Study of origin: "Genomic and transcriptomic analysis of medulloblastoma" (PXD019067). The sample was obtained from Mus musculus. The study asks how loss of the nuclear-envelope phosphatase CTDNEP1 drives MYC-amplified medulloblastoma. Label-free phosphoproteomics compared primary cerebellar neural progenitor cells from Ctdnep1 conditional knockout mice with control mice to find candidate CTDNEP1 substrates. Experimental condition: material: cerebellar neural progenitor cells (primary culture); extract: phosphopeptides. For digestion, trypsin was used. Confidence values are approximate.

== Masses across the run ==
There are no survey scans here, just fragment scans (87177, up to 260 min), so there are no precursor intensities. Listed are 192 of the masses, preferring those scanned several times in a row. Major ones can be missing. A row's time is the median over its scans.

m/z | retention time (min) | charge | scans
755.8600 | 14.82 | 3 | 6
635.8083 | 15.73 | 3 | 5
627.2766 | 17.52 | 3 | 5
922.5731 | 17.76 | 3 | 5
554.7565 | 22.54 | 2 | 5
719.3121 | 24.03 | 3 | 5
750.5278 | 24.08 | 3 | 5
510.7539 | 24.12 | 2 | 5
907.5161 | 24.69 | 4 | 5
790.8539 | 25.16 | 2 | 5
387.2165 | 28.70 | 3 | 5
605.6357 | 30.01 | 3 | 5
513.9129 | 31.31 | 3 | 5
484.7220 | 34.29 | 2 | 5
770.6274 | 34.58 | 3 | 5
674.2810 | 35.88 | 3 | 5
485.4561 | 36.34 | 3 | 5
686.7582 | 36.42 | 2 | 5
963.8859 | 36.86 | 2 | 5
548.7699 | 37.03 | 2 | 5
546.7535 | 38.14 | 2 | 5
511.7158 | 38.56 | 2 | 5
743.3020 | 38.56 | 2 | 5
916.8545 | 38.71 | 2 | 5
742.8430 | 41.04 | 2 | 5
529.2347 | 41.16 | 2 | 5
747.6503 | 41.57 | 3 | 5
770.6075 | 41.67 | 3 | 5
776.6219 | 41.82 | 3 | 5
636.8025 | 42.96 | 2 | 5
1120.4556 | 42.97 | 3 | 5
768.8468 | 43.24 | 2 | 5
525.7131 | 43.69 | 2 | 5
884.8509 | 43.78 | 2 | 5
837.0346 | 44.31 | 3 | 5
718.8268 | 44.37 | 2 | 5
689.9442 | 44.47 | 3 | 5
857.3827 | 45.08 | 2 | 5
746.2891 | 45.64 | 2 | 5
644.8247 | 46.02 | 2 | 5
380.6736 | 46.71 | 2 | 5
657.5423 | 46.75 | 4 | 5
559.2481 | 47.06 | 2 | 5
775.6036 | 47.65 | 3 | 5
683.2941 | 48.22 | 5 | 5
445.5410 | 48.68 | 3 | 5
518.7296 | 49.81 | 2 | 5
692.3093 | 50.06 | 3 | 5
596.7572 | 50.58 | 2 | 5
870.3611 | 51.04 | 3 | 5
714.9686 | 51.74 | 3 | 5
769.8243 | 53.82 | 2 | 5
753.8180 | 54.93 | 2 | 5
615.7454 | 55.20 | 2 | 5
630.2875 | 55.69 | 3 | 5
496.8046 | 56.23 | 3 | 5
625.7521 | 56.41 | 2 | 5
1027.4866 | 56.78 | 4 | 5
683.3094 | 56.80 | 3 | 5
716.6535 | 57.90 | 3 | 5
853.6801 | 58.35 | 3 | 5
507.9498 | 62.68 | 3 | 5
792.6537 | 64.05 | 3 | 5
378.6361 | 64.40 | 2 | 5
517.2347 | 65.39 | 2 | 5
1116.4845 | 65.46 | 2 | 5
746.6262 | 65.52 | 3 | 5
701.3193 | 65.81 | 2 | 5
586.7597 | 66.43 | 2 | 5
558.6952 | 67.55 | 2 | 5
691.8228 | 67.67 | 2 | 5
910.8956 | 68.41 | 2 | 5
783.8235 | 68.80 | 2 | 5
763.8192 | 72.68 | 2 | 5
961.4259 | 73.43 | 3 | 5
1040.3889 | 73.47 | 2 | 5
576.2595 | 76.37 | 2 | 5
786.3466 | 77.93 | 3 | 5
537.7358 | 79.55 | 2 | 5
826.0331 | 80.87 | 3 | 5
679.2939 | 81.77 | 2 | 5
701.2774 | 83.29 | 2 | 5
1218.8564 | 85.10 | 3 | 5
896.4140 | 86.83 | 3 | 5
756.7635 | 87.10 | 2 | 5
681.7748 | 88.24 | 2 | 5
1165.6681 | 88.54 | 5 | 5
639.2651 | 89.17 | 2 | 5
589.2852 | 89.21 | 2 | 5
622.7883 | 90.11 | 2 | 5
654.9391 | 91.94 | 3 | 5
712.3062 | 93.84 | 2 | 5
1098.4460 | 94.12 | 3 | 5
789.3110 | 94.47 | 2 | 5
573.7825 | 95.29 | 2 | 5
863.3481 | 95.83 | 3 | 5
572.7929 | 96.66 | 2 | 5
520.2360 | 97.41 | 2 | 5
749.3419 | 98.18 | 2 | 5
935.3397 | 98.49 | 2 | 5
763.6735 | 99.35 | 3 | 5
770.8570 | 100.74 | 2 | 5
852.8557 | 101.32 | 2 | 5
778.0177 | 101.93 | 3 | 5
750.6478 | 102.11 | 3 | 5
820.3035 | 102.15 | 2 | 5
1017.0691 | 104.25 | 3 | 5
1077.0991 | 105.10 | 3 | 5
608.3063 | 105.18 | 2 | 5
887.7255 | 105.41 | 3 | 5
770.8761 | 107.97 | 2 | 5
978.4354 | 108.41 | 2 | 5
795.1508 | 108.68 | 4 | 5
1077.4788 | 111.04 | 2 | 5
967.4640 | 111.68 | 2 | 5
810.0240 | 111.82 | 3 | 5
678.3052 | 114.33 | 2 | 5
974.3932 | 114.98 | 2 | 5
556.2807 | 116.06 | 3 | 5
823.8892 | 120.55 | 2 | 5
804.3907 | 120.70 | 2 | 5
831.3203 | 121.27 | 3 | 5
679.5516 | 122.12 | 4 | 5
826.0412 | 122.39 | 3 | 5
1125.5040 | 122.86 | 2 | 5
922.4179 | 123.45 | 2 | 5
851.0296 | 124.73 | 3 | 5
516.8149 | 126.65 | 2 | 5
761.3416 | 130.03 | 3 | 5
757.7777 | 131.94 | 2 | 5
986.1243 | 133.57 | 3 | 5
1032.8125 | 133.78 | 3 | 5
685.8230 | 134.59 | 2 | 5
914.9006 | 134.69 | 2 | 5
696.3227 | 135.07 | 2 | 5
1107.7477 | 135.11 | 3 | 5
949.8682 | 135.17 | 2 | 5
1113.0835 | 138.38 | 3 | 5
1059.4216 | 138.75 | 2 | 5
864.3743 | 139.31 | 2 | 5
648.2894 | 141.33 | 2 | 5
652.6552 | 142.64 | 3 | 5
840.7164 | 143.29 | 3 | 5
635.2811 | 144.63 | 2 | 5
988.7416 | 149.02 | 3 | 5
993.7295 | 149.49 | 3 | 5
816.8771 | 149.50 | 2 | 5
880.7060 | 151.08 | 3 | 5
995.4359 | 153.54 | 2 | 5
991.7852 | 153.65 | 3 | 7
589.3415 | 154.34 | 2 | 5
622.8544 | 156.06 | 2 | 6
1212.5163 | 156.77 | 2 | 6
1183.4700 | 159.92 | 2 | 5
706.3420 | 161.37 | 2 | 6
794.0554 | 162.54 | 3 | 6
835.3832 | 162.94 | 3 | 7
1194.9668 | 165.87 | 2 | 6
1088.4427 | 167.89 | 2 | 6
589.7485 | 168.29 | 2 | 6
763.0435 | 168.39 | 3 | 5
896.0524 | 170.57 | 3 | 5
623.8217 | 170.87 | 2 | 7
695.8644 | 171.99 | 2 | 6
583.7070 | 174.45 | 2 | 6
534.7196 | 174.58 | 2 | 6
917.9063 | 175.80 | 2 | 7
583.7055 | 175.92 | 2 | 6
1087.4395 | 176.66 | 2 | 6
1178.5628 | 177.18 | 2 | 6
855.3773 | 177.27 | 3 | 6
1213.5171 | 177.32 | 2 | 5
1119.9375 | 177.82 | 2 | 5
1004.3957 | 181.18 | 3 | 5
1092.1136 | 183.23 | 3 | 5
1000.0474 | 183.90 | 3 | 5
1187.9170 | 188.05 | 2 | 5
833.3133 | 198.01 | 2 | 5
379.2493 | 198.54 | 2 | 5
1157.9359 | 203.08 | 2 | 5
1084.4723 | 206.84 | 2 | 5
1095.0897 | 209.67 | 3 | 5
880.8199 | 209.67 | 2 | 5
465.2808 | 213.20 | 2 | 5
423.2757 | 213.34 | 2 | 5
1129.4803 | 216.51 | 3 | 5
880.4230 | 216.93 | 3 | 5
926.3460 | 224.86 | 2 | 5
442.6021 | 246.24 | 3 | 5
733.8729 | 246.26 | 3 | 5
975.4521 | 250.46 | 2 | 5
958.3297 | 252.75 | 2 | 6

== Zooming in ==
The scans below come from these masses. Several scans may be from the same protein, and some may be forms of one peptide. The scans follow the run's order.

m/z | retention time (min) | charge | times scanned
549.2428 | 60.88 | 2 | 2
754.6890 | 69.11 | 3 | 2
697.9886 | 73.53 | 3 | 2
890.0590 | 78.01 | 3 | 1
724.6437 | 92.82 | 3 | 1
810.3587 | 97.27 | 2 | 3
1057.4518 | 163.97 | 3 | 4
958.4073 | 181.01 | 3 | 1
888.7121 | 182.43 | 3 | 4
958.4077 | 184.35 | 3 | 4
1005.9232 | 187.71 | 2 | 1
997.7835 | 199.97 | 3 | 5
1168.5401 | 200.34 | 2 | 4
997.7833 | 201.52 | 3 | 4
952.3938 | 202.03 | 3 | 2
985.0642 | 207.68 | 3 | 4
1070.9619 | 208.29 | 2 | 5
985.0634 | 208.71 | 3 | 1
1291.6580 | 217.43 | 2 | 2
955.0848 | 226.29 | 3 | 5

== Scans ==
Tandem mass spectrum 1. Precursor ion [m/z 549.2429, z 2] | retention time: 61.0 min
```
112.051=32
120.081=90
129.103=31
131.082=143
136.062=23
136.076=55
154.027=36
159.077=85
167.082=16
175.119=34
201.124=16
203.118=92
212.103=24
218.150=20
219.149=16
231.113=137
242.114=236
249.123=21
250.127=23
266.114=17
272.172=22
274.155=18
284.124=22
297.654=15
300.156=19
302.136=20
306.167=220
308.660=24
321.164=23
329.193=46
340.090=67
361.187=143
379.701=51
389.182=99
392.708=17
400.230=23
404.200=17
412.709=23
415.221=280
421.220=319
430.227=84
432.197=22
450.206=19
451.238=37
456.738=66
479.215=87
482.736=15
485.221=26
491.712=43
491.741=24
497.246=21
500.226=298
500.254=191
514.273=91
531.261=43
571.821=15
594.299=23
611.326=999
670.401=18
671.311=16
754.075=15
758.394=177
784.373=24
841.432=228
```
Fragment annotation:
mz,ion
611.326,y6+
421.220,y8-H3PO4++
242.114,b3-H3PO4+
841.432,y8-H3PO4+
306.167,y6++
500.254,parent-H3PO4++
758.394,y7+
131.082,a2+
389.182,b4-H3PO4+
514.273,y5+
120.081,imm(F)
159.077,b2+
340.090,b3+
456.738,y9-H3PO4++
379.701,y7++
329.193,y3+
175.119,y1+
212.103,int. PN
400.230,y4+
594.299,y6-NH3+
272.172,y2+
497.246,y5-NH3+
671.311,b7-H3PO4+
297.654,y6-NH3++
Candidates, best first: {"SAT[+79.9663]FPNAGPR": 0.99}
From: Ras-specific guanine nucleotide-releasing factor RalGPS2 (Ralgps2, Q9ERD6)

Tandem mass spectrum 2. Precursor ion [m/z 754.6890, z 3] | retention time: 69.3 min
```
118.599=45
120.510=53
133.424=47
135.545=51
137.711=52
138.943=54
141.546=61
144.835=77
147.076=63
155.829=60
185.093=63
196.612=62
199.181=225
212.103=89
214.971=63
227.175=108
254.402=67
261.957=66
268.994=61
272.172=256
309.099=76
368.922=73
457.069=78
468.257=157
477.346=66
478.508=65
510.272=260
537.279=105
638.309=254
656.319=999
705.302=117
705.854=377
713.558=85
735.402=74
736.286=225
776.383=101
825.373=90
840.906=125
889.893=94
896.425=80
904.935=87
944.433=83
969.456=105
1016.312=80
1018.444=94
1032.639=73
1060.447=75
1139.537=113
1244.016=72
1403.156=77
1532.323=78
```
Fragment annotation:
mz,ion
199.181,a2+
468.257,y4+
840.906,y15-H3PO4++
227.175,b2+
537.279,y5-H3PO4+
969.456,y17-H3PO4++
776.383,y14-H3PO4++
889.893,y15++
1018.444,y17++
825.373,y14++
904.935,y16-H3PO4++
1060.447,y9-NH3+
Candidates, best first: {"LLEQEALMEQQDAKS[+79.9663]PSHK": 0.90}
From: Formin-like protein 2 (Fmnl2, A2APV2)

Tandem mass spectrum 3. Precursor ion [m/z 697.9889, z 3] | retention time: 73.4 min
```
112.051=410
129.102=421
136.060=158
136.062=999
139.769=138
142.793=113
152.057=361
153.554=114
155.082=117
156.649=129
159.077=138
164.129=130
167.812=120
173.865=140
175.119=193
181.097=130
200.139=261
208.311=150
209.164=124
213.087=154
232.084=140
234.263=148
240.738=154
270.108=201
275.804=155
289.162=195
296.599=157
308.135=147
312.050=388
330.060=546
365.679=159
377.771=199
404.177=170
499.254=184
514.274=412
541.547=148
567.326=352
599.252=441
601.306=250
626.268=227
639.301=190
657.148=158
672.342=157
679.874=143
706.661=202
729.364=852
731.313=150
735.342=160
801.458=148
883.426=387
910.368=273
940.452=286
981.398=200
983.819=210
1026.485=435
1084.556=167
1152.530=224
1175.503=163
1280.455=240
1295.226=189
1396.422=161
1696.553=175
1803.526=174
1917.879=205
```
Fragment annotation:
mz,ion
729.364,y8+
514.274,y5+
883.426,b9-H3PO4+
940.452,b10-H3PO4+
910.368,b8+
601.306,y6+
1152.530,b12-H3PO4+
270.108,int. GPD
981.398,b9+
289.162,y3+
175.119,y1+
672.342,y7+
159.077,b2+
Candidates, best first: {"SAAS[+79.9663]REDLAGPDIGASPQGGR": 0.85, "S[+79.9663]AASREDLAGPDIGASPQGGR": 0.10}
From: Ras-specific guanine nucleotide-releasing factor RalGPS2 (Ralgps2, Q9ERD6)

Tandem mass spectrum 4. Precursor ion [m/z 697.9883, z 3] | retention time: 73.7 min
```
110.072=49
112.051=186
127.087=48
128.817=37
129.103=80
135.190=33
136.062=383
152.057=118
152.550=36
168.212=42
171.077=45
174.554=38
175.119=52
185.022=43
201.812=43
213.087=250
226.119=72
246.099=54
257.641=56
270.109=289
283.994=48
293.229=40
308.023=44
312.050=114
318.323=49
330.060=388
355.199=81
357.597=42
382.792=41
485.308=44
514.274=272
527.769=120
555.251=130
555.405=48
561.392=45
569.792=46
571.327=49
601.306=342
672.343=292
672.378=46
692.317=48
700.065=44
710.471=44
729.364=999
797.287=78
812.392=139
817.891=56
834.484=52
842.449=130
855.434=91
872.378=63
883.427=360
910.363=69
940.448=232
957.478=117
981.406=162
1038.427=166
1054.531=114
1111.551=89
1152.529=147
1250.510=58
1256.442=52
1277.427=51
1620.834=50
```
Same precursor as scan 3 and at about the same time. A modification may sit on another residue here, which would move the fragments between the two sites. Shared peaks include scan 3's b8+, b9+, y1+, y5+, y6+, y7+ and y8+.
Fragment annotation:
mz,ion
729.364,y8+
883.427,b9-H3PO4+
601.306,y6+
672.343,y7+
270.109,int. GPD
514.274,y5+
213.087,int. PD
940.448,b10-H3PO4+
1038.427,b10+
981.406,b9+
1152.529,b12-H3PO4+
812.392,b8-H3PO4+
842.449,y9+
527.769,y11++
957.478,y10+
1054.531,y11+
1111.551,y12+
797.287,b7+
226.119,int. PQ
910.363,b8+
1250.510,b12+
257.641,y5++
175.119,y1+
692.317,parent-NH3+++
Candidates, best first: {"S[+79.9663]AASREDLAGPDIGASPQGGR": 0.65, "SAAS[+79.9663]REDLAGPDIGASPQGGR": 0.30}
From: Ras-specific guanine nucleotide-releasing factor RalGPS2 (Ralgps2, Q9ERD6)

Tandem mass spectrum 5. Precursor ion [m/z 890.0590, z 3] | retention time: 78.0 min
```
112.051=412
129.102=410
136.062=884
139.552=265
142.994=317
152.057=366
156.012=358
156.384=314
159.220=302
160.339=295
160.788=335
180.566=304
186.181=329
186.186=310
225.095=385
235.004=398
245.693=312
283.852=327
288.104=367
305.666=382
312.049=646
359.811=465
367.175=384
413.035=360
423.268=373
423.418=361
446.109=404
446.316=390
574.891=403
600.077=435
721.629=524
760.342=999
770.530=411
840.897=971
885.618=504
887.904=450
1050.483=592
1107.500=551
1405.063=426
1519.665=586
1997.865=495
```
Fragment annotation:
mz,ion
760.342,y18++
1050.483,y11+
1519.665,y18+
1107.500,y12+
887.904,y21++
Candidates, best first: {"S[+79.9663]TGQLNVNPGTPGSGGGGGGSGNTTTAER": 0.50, "ST[+79.9663]GQLNVNPGTPGSGGGGGGSGNTTTAER": 0.10}
From: Protein furry homolog (Fry, E9Q8I9), if the peptide is right

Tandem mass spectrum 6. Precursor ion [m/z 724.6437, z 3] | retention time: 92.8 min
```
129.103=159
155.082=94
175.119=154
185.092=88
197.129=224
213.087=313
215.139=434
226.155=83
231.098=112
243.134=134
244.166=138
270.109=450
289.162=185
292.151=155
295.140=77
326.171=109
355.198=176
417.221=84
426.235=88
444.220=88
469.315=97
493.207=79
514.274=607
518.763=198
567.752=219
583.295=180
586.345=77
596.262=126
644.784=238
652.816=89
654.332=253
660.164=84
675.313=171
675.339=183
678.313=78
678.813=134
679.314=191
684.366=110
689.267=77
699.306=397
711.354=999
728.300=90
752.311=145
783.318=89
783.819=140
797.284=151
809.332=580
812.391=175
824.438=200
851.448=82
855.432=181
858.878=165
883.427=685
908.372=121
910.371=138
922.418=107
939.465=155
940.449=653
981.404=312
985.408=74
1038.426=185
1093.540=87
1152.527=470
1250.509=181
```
Relative to scan 3, the neutral mass is about 79.96 Da heavier. Recurring here: that scan's b8+, b9+, y1+, y3+ and y5+. Shifted by that mass: scan 3's y7+ to 752.311, y8+ to 809.332.
Fragment annotation:
mz,ion
711.354,y8-H3PO4+
883.427,b9-H3PO4+
940.449,b10-H3PO4+
514.274,y5+
809.332,y8+
1152.527,b12-H3PO4+
270.109,int. GPD
699.306,b7-H3PO4+
213.087,int. PD
981.404,b9+
654.332,y7-H3PO4+
567.752,y11++
824.438,y9-H3PO4+
518.763,y11-H3PO4++
679.314,y14-H2O++
289.162,y3+
1038.426,b10+
1250.509,b12+
583.295,y6-H3PO4+
812.391,b8-H3PO4+
292.151,y6-H3PO4++
939.465,y10-H3PO4+
175.119,y1+
797.284,b7+
752.311,y7+
910.371,b8+
596.262,y12++
326.171,int. PDI
922.418,y9+
155.082,int. GP
185.092,int. PD-CO
444.220,int. ASRE
1093.540,y12-H3PO4+
417.221,y4+
Candidates, best first: {"S[+79.9663]AASREDLAGPDIGAS[+79.9663]PQGGR": 0.65, "SAAS[+79.9663]REDLAGPDIGAS[+79.9663]PQGGR": 0.30}
From: Ras-specific guanine nucleotide-releasing factor RalGPS2 (Ralgps2, Q9ERD6)

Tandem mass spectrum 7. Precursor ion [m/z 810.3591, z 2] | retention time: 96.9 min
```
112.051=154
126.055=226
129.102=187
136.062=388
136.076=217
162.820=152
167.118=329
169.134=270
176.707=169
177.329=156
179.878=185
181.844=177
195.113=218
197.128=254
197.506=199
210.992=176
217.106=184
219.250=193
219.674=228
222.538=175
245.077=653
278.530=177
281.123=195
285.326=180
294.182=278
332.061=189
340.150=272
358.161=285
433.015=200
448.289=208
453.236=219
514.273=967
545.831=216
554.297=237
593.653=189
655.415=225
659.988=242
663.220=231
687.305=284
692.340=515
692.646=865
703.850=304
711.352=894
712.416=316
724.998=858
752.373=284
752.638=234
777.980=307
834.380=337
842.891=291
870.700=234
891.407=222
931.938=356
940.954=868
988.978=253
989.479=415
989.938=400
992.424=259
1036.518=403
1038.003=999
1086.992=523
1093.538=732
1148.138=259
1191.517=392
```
Fragment annotation:
mz,ion
514.273,y5+
711.352,y8-H3PO4+
1093.538,y12-H3PO4+
245.077,b2+
1036.518,y11-H3PO4+
1191.517,y12+
358.161,b3+
340.150,b3-H2O+
Candidates, best first: {"EDLAGPDIGAS[+79.9663]PQGGR": 0.90}
From: Ras-specific guanine nucleotide-releasing factor RalGPS2 (Ralgps2, Q9ERD6)

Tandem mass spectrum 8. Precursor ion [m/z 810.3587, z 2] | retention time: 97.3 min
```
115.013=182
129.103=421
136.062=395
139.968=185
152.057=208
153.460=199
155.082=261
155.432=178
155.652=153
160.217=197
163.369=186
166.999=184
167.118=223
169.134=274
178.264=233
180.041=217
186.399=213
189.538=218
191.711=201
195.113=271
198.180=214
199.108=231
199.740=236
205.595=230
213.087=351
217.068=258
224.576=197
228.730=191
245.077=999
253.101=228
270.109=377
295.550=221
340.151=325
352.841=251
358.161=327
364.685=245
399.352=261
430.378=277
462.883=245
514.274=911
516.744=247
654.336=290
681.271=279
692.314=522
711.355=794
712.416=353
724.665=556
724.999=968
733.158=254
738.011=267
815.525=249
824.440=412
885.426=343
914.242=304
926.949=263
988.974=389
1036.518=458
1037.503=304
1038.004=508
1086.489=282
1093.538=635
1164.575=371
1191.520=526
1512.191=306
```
Same precursor as scan 7 and at about the same time. The peaks in common include that scan's b2+, b3+, y5+ and y12+.
Fragment annotation:
mz,ion
245.077,b2+
514.274,y5+
711.355,y8-H3PO4+
1093.538,y12-H3PO4+
1191.520,y12+
1036.518,y11-H3PO4+
824.440,y9-H3PO4+
270.109,int. GPD
1164.575,y13-H3PO4+
358.161,b3+
340.151,b3-H2O+
654.336,y7-H3PO4+
681.271,y6+
Candidates, best first: {"EDLAGPDIGAS[+79.9663]PQGGR": 0.99}
From: Ras-specific guanine nucleotide-releasing factor RalGPS2 (Ralgps2, Q9ERD6)

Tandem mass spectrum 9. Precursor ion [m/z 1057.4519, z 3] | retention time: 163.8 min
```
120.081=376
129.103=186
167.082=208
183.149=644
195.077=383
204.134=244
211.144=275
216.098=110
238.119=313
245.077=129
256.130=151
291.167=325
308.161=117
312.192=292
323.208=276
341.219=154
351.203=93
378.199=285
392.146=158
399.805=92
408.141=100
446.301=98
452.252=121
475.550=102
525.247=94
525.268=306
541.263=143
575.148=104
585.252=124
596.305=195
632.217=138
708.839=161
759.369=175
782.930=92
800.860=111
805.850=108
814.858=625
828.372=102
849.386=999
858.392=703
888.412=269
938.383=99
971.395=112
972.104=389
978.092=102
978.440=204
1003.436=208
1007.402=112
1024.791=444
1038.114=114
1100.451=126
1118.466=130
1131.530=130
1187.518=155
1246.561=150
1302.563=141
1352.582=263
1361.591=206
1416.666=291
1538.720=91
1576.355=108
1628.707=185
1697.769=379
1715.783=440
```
Fragment annotation:
mz,ion
849.386,y16-H3PO4++
183.149,int. PI-CO
1024.791,parent-H3PO4+++
1697.769,y16-H3PO4+
120.081,imm(F)
291.167,y3+
238.119,b3-H2O+
525.268,y5+
312.192,int. PIT
1416.666,y13+
378.199,y4+
211.144,int. PI
888.412,y8+
1352.582,y25-H3PO4++
204.134,y2+
1003.436,y9+
596.305,y6+
129.103,y1-H2O+
759.369,y7+
708.839,y13++
392.146,int. DEF
1187.518,y22-H3PO4++
256.130,b3+
1246.561,y11+
541.263,int. PITND
1131.530,y10+
245.077,int. ED
452.252,b5-H2O+
800.860,y15-H3PO4++
216.098,int. TN
408.141,int. DEY
351.203,b4-H2O+
Candidates, best first: {"ASPITNDGEDEFVPS[+79.9663]DGLDKDEYAFSSGK": 0.80, "AS[+79.9663]PITNDGEDEFVPSDGLDKDEYAFSSGK": 0.10, "ASPIT[+79.9663]NDGEDEFVPSDGLDKDEYAFSSGK": 0.05}
From: DNA topoisomerase 2-beta (Top2b, Q64511)

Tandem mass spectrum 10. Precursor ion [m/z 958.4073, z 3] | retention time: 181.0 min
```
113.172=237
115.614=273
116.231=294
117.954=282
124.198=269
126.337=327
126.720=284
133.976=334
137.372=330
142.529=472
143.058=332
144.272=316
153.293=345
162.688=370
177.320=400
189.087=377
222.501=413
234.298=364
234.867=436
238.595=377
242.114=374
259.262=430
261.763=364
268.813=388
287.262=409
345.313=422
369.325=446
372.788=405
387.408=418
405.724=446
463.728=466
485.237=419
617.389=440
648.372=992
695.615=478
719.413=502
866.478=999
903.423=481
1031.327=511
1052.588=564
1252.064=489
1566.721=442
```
Fragment annotation:
mz,ion
866.478,y8+
648.372,y6+
1052.588,y10+
719.413,y7+
Candidates, best first: {"S[+79.9663]EDDSAKFDSNEEDTASVFAPSFGLK": 0.40, "SEDDS[+79.9663]AKFDSNEEDTASVFAPSFGLK": 0.10, "SEDDSAKFDS[+79.9663]NEEDTASVFAPSFGLK": 0.05}
From: DNA topoisomerase 2-beta (Top2b, Q64511), if the peptide is right

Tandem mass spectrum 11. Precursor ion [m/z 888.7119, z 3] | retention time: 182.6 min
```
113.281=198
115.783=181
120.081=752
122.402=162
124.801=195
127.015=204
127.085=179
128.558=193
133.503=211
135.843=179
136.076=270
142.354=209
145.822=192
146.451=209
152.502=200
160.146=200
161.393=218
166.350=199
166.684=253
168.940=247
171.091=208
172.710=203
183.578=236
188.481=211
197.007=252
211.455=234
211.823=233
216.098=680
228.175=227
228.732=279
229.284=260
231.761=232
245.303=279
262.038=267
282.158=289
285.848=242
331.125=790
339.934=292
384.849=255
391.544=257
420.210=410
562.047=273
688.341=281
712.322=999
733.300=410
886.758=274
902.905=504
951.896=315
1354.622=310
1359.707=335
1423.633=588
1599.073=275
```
Fragment annotation:
mz,ion
712.322,y13-H3PO4++
331.125,b3+
120.081,imm(F)
216.098,b2+
1423.633,y13-H3PO4+
902.905,y16-H3PO4++
420.210,y4+
733.300,y7-H3PO4+
951.896,y16++
136.076,imm(Y)
Candidates, best first: {"SQDFGNLFSFPSYSQKS[+79.9663]EDDSAK": 0.65, "SQDFGNLFSFPSYSQKSEDDS[+79.9663]AK": 0.10}
From: DNA topoisomerase 2-beta (Top2b, Q64511), if the peptide is right

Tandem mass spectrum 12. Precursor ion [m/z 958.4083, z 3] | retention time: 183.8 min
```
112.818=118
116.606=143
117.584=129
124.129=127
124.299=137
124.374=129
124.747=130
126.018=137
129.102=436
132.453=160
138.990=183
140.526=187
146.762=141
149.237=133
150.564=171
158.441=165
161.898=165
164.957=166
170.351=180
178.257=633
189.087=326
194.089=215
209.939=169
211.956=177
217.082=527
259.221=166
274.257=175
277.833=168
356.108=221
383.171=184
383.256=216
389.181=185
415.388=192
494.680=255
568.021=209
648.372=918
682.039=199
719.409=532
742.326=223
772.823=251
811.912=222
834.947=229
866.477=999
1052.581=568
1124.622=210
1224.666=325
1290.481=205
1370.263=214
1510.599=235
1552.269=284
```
Fragment annotation:
mz,ion
866.477,y8+
648.372,y6+
1052.581,y10+
719.409,y7+
217.082,b2+
129.102,y1-H2O+
189.087,a2+
1224.666,y12+
389.181,int. PSFG
Candidates, best first: {"SEDDS[+79.9663]AKFDSNEEDTASVFAPSFGLK": 0.35, "SEDDSAKFDS[+79.9663]NEEDTASVFAPSFGLK": 0.20}
From: DNA topoisomerase 2-beta (Top2b, Q64511), if the peptide is right

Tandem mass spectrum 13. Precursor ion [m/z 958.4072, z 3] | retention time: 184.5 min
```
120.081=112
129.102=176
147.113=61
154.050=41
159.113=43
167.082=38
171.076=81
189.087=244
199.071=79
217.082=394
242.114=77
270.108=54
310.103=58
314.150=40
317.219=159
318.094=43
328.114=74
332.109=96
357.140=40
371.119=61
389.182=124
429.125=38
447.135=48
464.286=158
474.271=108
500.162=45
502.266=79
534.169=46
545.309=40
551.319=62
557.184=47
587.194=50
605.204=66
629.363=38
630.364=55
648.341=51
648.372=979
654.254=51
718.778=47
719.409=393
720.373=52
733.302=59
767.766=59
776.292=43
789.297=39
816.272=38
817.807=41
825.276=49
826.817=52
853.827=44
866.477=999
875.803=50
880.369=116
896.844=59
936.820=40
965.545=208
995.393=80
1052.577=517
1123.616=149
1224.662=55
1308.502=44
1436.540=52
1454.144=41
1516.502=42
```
Fragment annotation:
mz,ion
866.477,y8+
648.372,y6+
1052.577,y10+
217.082,b2+
719.409,y7+
189.087,a2+
965.545,y9+
129.102,y1-H2O+
317.219,y3+
464.286,y4+
1123.616,y11+
389.182,int. PSFG
880.369,b8+
120.081,imm(F)
474.271,y9-H2O++
332.109,b3+
995.393,b9+
199.071,b2-H2O+
502.266,int. PSFGL
605.204,b6+
551.319,y5+
147.113,y1+
733.302,b7+
767.766,b13++
630.364,y6-H2O+
1224.662,y12+
1436.540,b13-H3PO4+
826.817,b15-H3PO4++
654.254,b12-H3PO4++
587.194,b6-H2O+
875.803,b15++
825.276,b14++
447.135,b4+
718.778,b13-H3PO4++
534.169,b5+
776.292,b14-H3PO4++
318.094,int. DDS
159.113,y3++
1516.502,b13-H2O+
429.125,b4-H2O+
816.272,b14-H2O++
Candidates, best first: {"SEDDSAKFDS[+79.9663]NEEDTASVFAPSFGLK": 0.99}
From: DNA topoisomerase 2-beta (Top2b, Q64511)

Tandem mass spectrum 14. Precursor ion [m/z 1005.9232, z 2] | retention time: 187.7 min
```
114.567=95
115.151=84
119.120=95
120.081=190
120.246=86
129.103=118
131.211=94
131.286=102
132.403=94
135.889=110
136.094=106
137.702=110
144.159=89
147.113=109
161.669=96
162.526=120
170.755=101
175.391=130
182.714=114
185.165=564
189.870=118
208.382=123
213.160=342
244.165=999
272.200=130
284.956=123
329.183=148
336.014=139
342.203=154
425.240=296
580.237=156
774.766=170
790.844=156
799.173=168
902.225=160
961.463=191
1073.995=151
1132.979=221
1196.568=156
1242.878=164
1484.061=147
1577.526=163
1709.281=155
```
Fragment annotation:
mz,ion
244.165,y2+
185.165,a2+
213.160,b2+
425.240,b4-H3PO4+
961.463,y9-H3PO4+
120.081,imm(F)
342.203,b3+
129.103,y1-H2O+
147.113,y1+
Candidates, best first: {"IVET[+79.9663]INSDSDS[+79.9663]EFGIPK": 0.30, "IVETINS[+79.9663]DSDS[+79.9663]EFGIPK": 0.25, "IVET[+79.9663]INSDS[+79.9663]DSEFGIPK": 0.15, "IVETINS[+79.9663]DS[+79.9663]DSEFGIPK": 0.15}
From: DNA topoisomerase 2-beta (Top2b, Q64511)

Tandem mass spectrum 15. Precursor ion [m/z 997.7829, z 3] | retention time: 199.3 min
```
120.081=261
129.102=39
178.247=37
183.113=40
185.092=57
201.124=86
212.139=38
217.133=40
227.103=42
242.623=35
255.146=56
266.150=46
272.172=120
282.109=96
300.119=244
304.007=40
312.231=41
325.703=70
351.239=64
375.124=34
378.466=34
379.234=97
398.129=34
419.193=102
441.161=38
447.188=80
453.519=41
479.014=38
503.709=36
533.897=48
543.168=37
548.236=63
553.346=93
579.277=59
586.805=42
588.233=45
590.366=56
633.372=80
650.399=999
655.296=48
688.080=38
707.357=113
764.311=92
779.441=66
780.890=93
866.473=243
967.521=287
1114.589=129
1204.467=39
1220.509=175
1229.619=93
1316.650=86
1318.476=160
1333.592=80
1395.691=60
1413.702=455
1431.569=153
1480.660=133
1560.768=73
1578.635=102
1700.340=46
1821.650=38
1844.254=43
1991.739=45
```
Fragment annotation:
mz,ion
650.399,y6+
1413.702,y13+
967.521,y9+
120.081,imm(F)
300.119,int. PSD
866.473,y8+
1220.509,b11-H3PO4+
1318.476,b11+
1431.569,b12+
1480.660,b13-H3PO4+
1114.589,y10+
272.172,y2+
707.357,y13++
1578.635,b13+
379.234,int. PPAL
282.109,int. PSD-H2O
780.890,y14++
553.346,y5+
1229.619,y11+
1316.650,y12+
1333.592,b12-H3PO4+
633.372,y6-NH3+
447.188,int. FPSD
1560.768,y14+
325.703,y6++
779.441,y7+
548.236,int. PSDFT
1395.691,y13-H2O+
579.277,b5+
185.092,int. PS
255.146,y2-NH3+
266.150,int. PPA
227.103,int. EP
212.139,b2-H2O+
503.709,b9-H3PO4++
Candidates, best first: {"KTSFDQDS[+79.9663]DVDIFPSDFTSEPPALPR": 0.95}
From: DNA topoisomerase 2-beta (Top2b, Q64511)

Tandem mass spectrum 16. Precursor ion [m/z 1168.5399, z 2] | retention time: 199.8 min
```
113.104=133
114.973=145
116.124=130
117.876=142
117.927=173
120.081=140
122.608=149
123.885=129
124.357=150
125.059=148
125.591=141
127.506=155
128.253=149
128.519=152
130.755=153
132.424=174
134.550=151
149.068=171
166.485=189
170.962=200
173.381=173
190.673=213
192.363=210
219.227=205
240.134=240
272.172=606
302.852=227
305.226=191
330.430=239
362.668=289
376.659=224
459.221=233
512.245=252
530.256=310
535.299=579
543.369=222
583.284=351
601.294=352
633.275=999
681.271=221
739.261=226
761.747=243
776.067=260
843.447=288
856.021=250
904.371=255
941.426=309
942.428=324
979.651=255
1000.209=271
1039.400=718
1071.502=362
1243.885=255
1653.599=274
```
Fragment annotation:
mz,ion
633.275,y5+
1039.400,y8+
272.172,y2+
535.299,y5-H3PO4+
1071.502,b14+
601.294,b8+
583.284,b8-H2O+
942.428,y8-H3PO4+ isotope
530.256,b7+
941.426,y8-H3PO4+
512.245,b7-H2O+
459.221,b6+
Candidates, best first: {"SSAAAAAAAAAEGALLPQT[+79.9663]PPS[+79.9663]PR": 0.90}
From: Ras-specific guanine nucleotide-releasing factor RalGPS2 (Ralgps2, Q9ERD6)

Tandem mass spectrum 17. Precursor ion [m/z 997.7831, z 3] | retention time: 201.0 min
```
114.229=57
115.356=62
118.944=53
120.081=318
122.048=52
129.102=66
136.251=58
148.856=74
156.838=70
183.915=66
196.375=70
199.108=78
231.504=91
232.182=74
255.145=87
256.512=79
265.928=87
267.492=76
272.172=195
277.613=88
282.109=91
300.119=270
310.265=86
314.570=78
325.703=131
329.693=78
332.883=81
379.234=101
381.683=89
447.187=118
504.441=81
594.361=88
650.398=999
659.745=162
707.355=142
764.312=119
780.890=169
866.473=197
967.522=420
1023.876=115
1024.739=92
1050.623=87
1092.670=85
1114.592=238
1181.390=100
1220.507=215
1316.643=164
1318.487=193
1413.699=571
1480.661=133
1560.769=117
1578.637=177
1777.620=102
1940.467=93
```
Fragment annotation:
mz,ion
650.398,y6+
1413.699,y13+
967.522,y9+
120.081,imm(F)
300.119,int. PSD
1114.592,y10+
1220.507,b11-H3PO4+
866.473,y8+
272.172,y2+
1318.487,b11+
1578.637,b13+
780.890,y14++
1316.643,y12+
659.745,b11++
707.355,y13++
1480.661,b13-H3PO4+
325.703,y6++
447.187,int. FPSD
1560.769,y14+
379.234,int. PPAL
282.109,int. PSD-H2O
255.145,y2-NH3+
Candidates, best first: {"KTS[+79.9663]FDQDSDVDIFPSDFTSEPPALPR": 0.35, "KTSFDQDS[+79.9663]DVDIFPSDFTSEPPALPR": 0.30, "KT[+79.9663]SFDQDSDVDIFPSDFTSEPPALPR": 0.20}
From: DNA topoisomerase 2-beta (Top2b, Q64511)

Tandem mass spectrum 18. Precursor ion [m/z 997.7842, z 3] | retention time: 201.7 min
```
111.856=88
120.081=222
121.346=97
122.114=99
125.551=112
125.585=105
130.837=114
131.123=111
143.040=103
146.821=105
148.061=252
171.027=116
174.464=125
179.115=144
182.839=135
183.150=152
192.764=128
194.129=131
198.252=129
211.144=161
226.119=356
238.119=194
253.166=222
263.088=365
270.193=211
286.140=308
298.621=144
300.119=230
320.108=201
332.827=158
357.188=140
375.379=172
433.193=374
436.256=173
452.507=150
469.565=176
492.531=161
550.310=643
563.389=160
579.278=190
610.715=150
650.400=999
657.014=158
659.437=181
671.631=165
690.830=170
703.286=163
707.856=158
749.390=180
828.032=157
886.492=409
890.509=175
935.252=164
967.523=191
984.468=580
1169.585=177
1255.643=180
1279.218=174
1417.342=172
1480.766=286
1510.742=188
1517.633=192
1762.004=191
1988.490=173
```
Fragment annotation:
mz,ion
650.400,y6+
120.081,imm(F)
967.523,y9+
579.278,b5+
Candidates, best first: {"KTSFDQDS[+79.9663]DVDIFPSDFTSEPPALPR": 0.35, "KTSFDQDSDVDIFPS[+79.9663]DFTSEPPALPR": 0.15}
From: DNA topoisomerase 2-beta (Top2b, Q64511), if the peptide is right

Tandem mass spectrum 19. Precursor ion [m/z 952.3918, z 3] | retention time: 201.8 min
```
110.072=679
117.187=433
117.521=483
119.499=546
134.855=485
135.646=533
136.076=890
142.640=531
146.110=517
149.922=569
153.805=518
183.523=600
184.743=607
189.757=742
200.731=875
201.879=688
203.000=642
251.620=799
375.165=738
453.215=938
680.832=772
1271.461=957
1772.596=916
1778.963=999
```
Fragment annotation: none made
Candidates, best first: no confident match

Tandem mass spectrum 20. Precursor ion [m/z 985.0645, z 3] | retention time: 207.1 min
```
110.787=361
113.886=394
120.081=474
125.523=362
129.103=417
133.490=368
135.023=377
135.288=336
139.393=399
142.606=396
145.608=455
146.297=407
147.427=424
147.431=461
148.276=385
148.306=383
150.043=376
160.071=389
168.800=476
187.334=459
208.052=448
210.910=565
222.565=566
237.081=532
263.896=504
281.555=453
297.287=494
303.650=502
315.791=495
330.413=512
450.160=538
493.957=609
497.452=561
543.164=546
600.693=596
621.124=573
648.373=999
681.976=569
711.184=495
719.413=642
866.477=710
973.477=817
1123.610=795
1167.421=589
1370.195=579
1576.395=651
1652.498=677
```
Fragment annotation:
mz,ion
648.373,y6+
1123.610,y11+
866.477,y8+
719.413,y7+
120.081,imm(F)
129.103,y1-H2O+
Candidates, best first: {"S[+79.9663]EDDS[+79.9663]AKFDSNEEDTASVFAPSFGLK": 0.25, "S[+79.9663]EDDSAKFDS[+79.9663]NEEDTASVFAPSFGLK": 0.15, "SEDDS[+79.9663]AKFDS[+79.9663]NEEDTASVFAPSFGLK": 0.10}
From: DNA topoisomerase 2-beta (Top2b, Q64511), if the peptide is right

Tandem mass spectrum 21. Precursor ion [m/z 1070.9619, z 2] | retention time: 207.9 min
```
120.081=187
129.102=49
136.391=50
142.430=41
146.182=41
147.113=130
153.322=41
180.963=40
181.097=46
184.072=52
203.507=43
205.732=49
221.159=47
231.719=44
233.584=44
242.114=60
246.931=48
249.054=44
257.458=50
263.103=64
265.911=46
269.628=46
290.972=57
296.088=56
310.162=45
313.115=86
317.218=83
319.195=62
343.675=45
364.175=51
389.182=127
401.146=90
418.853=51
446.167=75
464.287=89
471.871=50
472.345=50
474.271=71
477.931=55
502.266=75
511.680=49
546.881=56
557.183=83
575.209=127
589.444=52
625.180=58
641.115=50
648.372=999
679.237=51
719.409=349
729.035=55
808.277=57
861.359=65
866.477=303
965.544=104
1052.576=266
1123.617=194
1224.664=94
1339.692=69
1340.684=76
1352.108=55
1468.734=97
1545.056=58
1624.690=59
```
Against scan 13, this peptide measures about 732.29 Da lighter. Recurring here: scan 13's y4+, y6+, y7+, y8+, y9+, y10+, y11+ and y12+. Moved by the same mass: scan 13's b9+ to 263.103 (b2+ here).
Fragment annotation:
mz,ion
648.372,y6+
719.409,y7+
866.477,y8+
1052.576,y10+
1123.617,y11+
120.081,imm(F)
147.113,y1+
389.182,int. PSFG
575.209,b5-H3PO4+
965.544,y9+
1468.734,y14+
1224.664,y12+
464.287,y4+
317.218,y3+
1340.684,y13+ isotope
446.167,b4-H3PO4+
502.266,int. PSFGL
474.271,y9-H2O++
1339.692,y13+
263.103,b2+
129.102,y1-H2O+
Candidates, best first: {"FDS[+79.9663]NEEDTASVFAPSFGLK": 0.99}
From: DNA topoisomerase 2-beta (Top2b, Q64511)

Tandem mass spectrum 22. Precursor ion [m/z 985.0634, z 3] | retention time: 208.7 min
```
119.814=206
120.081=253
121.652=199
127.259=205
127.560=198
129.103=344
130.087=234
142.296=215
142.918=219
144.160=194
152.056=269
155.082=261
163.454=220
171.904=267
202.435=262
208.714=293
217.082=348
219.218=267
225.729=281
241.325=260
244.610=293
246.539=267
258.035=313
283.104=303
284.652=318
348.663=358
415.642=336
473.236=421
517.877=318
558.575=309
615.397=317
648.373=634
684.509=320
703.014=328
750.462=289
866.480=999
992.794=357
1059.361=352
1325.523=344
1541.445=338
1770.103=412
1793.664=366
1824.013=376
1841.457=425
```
Fragment annotation:
mz,ion
866.480,y8+
648.373,y6+
217.082,b2+
129.103,y1-H2O+
1325.523,b12+
120.081,imm(F)
130.087,y1-NH3+
Candidates, best first: {"SEDDSAKFDSNEEDT[+79.9663]AS[+79.9663]VFAPSFGLK": 0.35, "SEDDS[+79.9663]AKFDSNEEDTAS[+79.9663]VFAPSFGLK": 0.10, "SEDDS[+79.9663]AKFDSNEEDT[+79.9663]ASVFAPSFGLK": 0.05}
From: DNA topoisomerase 2-beta (Top2b, Q64511), if the peptide is right

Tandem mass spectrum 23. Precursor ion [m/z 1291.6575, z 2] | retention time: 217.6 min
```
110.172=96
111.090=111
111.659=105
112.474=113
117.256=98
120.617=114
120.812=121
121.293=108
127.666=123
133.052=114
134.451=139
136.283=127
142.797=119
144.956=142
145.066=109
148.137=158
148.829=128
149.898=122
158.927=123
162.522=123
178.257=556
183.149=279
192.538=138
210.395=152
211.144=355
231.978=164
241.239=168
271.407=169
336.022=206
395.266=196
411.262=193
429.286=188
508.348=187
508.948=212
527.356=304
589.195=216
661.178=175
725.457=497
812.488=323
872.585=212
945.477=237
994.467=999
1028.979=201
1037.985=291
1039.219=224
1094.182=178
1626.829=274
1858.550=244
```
Fragment annotation:
mz,ion
994.467,y19++
725.457,y7+
812.488,y8+
527.356,y5+
1037.985,y20++
1626.829,y16+
945.477,y19-H3PO4++
1028.979,y20-H2O++
395.266,b4+
411.262,int. PLLS
508.348,b5+
Candidates, best first: {"LAPLLSPPS[+79.9663]PDGDSTLESPTGPLLK": 0.80}
From: Inner nuclear membrane protein Man1 (Lemd3, Q9WU40), if the peptide is right

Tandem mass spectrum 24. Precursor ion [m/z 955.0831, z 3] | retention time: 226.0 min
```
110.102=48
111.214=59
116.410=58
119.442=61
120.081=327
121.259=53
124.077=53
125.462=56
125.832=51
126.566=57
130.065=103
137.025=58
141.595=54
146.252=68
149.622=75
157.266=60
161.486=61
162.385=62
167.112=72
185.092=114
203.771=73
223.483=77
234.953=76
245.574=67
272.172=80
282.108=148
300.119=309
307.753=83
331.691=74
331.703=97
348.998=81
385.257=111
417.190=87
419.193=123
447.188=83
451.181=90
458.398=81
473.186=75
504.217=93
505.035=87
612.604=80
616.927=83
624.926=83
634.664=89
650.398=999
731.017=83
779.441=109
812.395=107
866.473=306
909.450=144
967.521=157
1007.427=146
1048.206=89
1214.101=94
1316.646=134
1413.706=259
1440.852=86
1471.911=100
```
Compared with scan 15, this peptide measures about 128.10 Da lighter. Recurring here: that scan's y2+, y6+, y7+, y8+, y9+, y12+ and y13+. Moved by the same mass: scan 15's b5+ to 451.181 (b4+ here).
Fragment annotation:
mz,ion
650.398,y6+
120.081,imm(F)
300.119,int. PSD
866.473,y8+
1413.706,y13+
967.521,y9+
282.108,int. PSD-H2O
1316.646,y12+
385.257,y3+
779.441,y7+
451.181,b4+
447.188,int. FPSD
272.172,y2+
Candidates, best first: {"TSFDQDS[+79.9663]DVDIFPSDFTSEPPALPR": 0.75, "TS[+79.9663]FDQDSDVDIFPSDFTSEPPALPR": 0.10, "T[+79.9663]SFDQDSDVDIFPSDFTSEPPALPR": 0.05}
From: DNA topoisomerase 2-beta (Top2b, Q64511)

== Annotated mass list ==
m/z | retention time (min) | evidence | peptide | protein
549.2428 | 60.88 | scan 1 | SAT[+79.9663]FPNAGPR | Ralgps2
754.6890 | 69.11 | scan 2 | LLEQEALMEQQDAKS[+79.9663]PSHK | Fmnl2
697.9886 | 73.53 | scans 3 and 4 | SAAS[+79.9663]REDLAGPDIGASPQGGR (site uncertain) | Ralgps2
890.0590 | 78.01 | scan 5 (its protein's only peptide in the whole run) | S[+79.9663]TGQLNVNPGTPGSGGGGGGSGNTTTAER (uncertain) | Fry, if the peptide is right (rests on one peptide)
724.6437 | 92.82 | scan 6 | S[+79.9663]AASREDLAGPDIGAS[+79.9663]PQGGR (site uncertain) | Ralgps2
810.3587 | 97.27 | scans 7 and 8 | EDLAGPDIGAS[+79.9663]PQGGR | Ralgps2
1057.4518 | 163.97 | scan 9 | ASPITNDGEDEFVPS[+79.9663]DGLDKDEYAFSSGK (site uncertain) | Top2b
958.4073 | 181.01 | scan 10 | S[+79.9663]EDDSAKFDSNEEDTASVFAPSFGLK (only a guess) | Top2b, if the peptide is right
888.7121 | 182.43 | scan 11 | SQDFGNLFSFPSYSQKS[+79.9663]EDDSAK (uncertain) | Top2b, if the peptide is right
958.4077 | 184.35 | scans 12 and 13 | SEDDSAKFDS[+79.9663]NEEDTASVFAPSFGLK | Top2b
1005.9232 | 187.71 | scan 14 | IVET[+79.9663]INSDSDS[+79.9663]EFGIPK (site uncertain) | Top2b
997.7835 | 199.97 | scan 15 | KTSFDQDS[+79.9663]DVDIFPSDFTSEPPALPR | Top2b
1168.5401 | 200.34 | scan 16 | SSAAAAAAAAAEGALLPQT[+79.9663]PPS[+79.9663]PR | Ralgps2
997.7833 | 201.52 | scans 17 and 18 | KTS[+79.9663]FDQDSDVDIFPSDFTSEPPALPR (site uncertain) | Top2b
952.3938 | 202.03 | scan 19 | unlabelled | -
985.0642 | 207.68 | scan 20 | S[+79.9663]EDDS[+79.9663]AKFDSNEEDTASVFAPSFGLK (only a guess) | Top2b, if the peptide is right
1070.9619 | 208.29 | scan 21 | FDS[+79.9663]NEEDTASVFAPSFGLK | Top2b
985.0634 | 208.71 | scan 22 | SEDDSAKFDSNEEDT[+79.9663]AS[+79.9663]VFAPSFGLK (only a guess) | Top2b, if the peptide is right
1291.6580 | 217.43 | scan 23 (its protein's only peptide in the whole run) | LAPLLSPPS[+79.9663]PDGDSTLESPTGPLLK (uncertain) | Lemd3, if the peptide is right (rests on one peptide)
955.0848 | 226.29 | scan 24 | TSFDQDS[+79.9663]DVDIFPSDFTSEPPALPR (site uncertain) | Top2b

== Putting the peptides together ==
- Scans 1, 3, 4, 6, 7, 8 and 16: 4 peptides of Ras-specific guanine nucleotide-releasing factor RalGPS2 (Ralgps2, Q9ERD6). These scans cover residues 293-313, 315-338 and 366-375 of its 590 residues.
- Scans 9, 13, 14, 15, 17, 21 and 24: 6 peptides of DNA topoisomerase 2-beta (Top2b, Q64511). These scans cover residues 1386-1414, 1444-1469, 1503-1519 and 1561-1586 of its 1612 residues. Scans 10, 11, 12, 18, 20 and 22 may belong here too.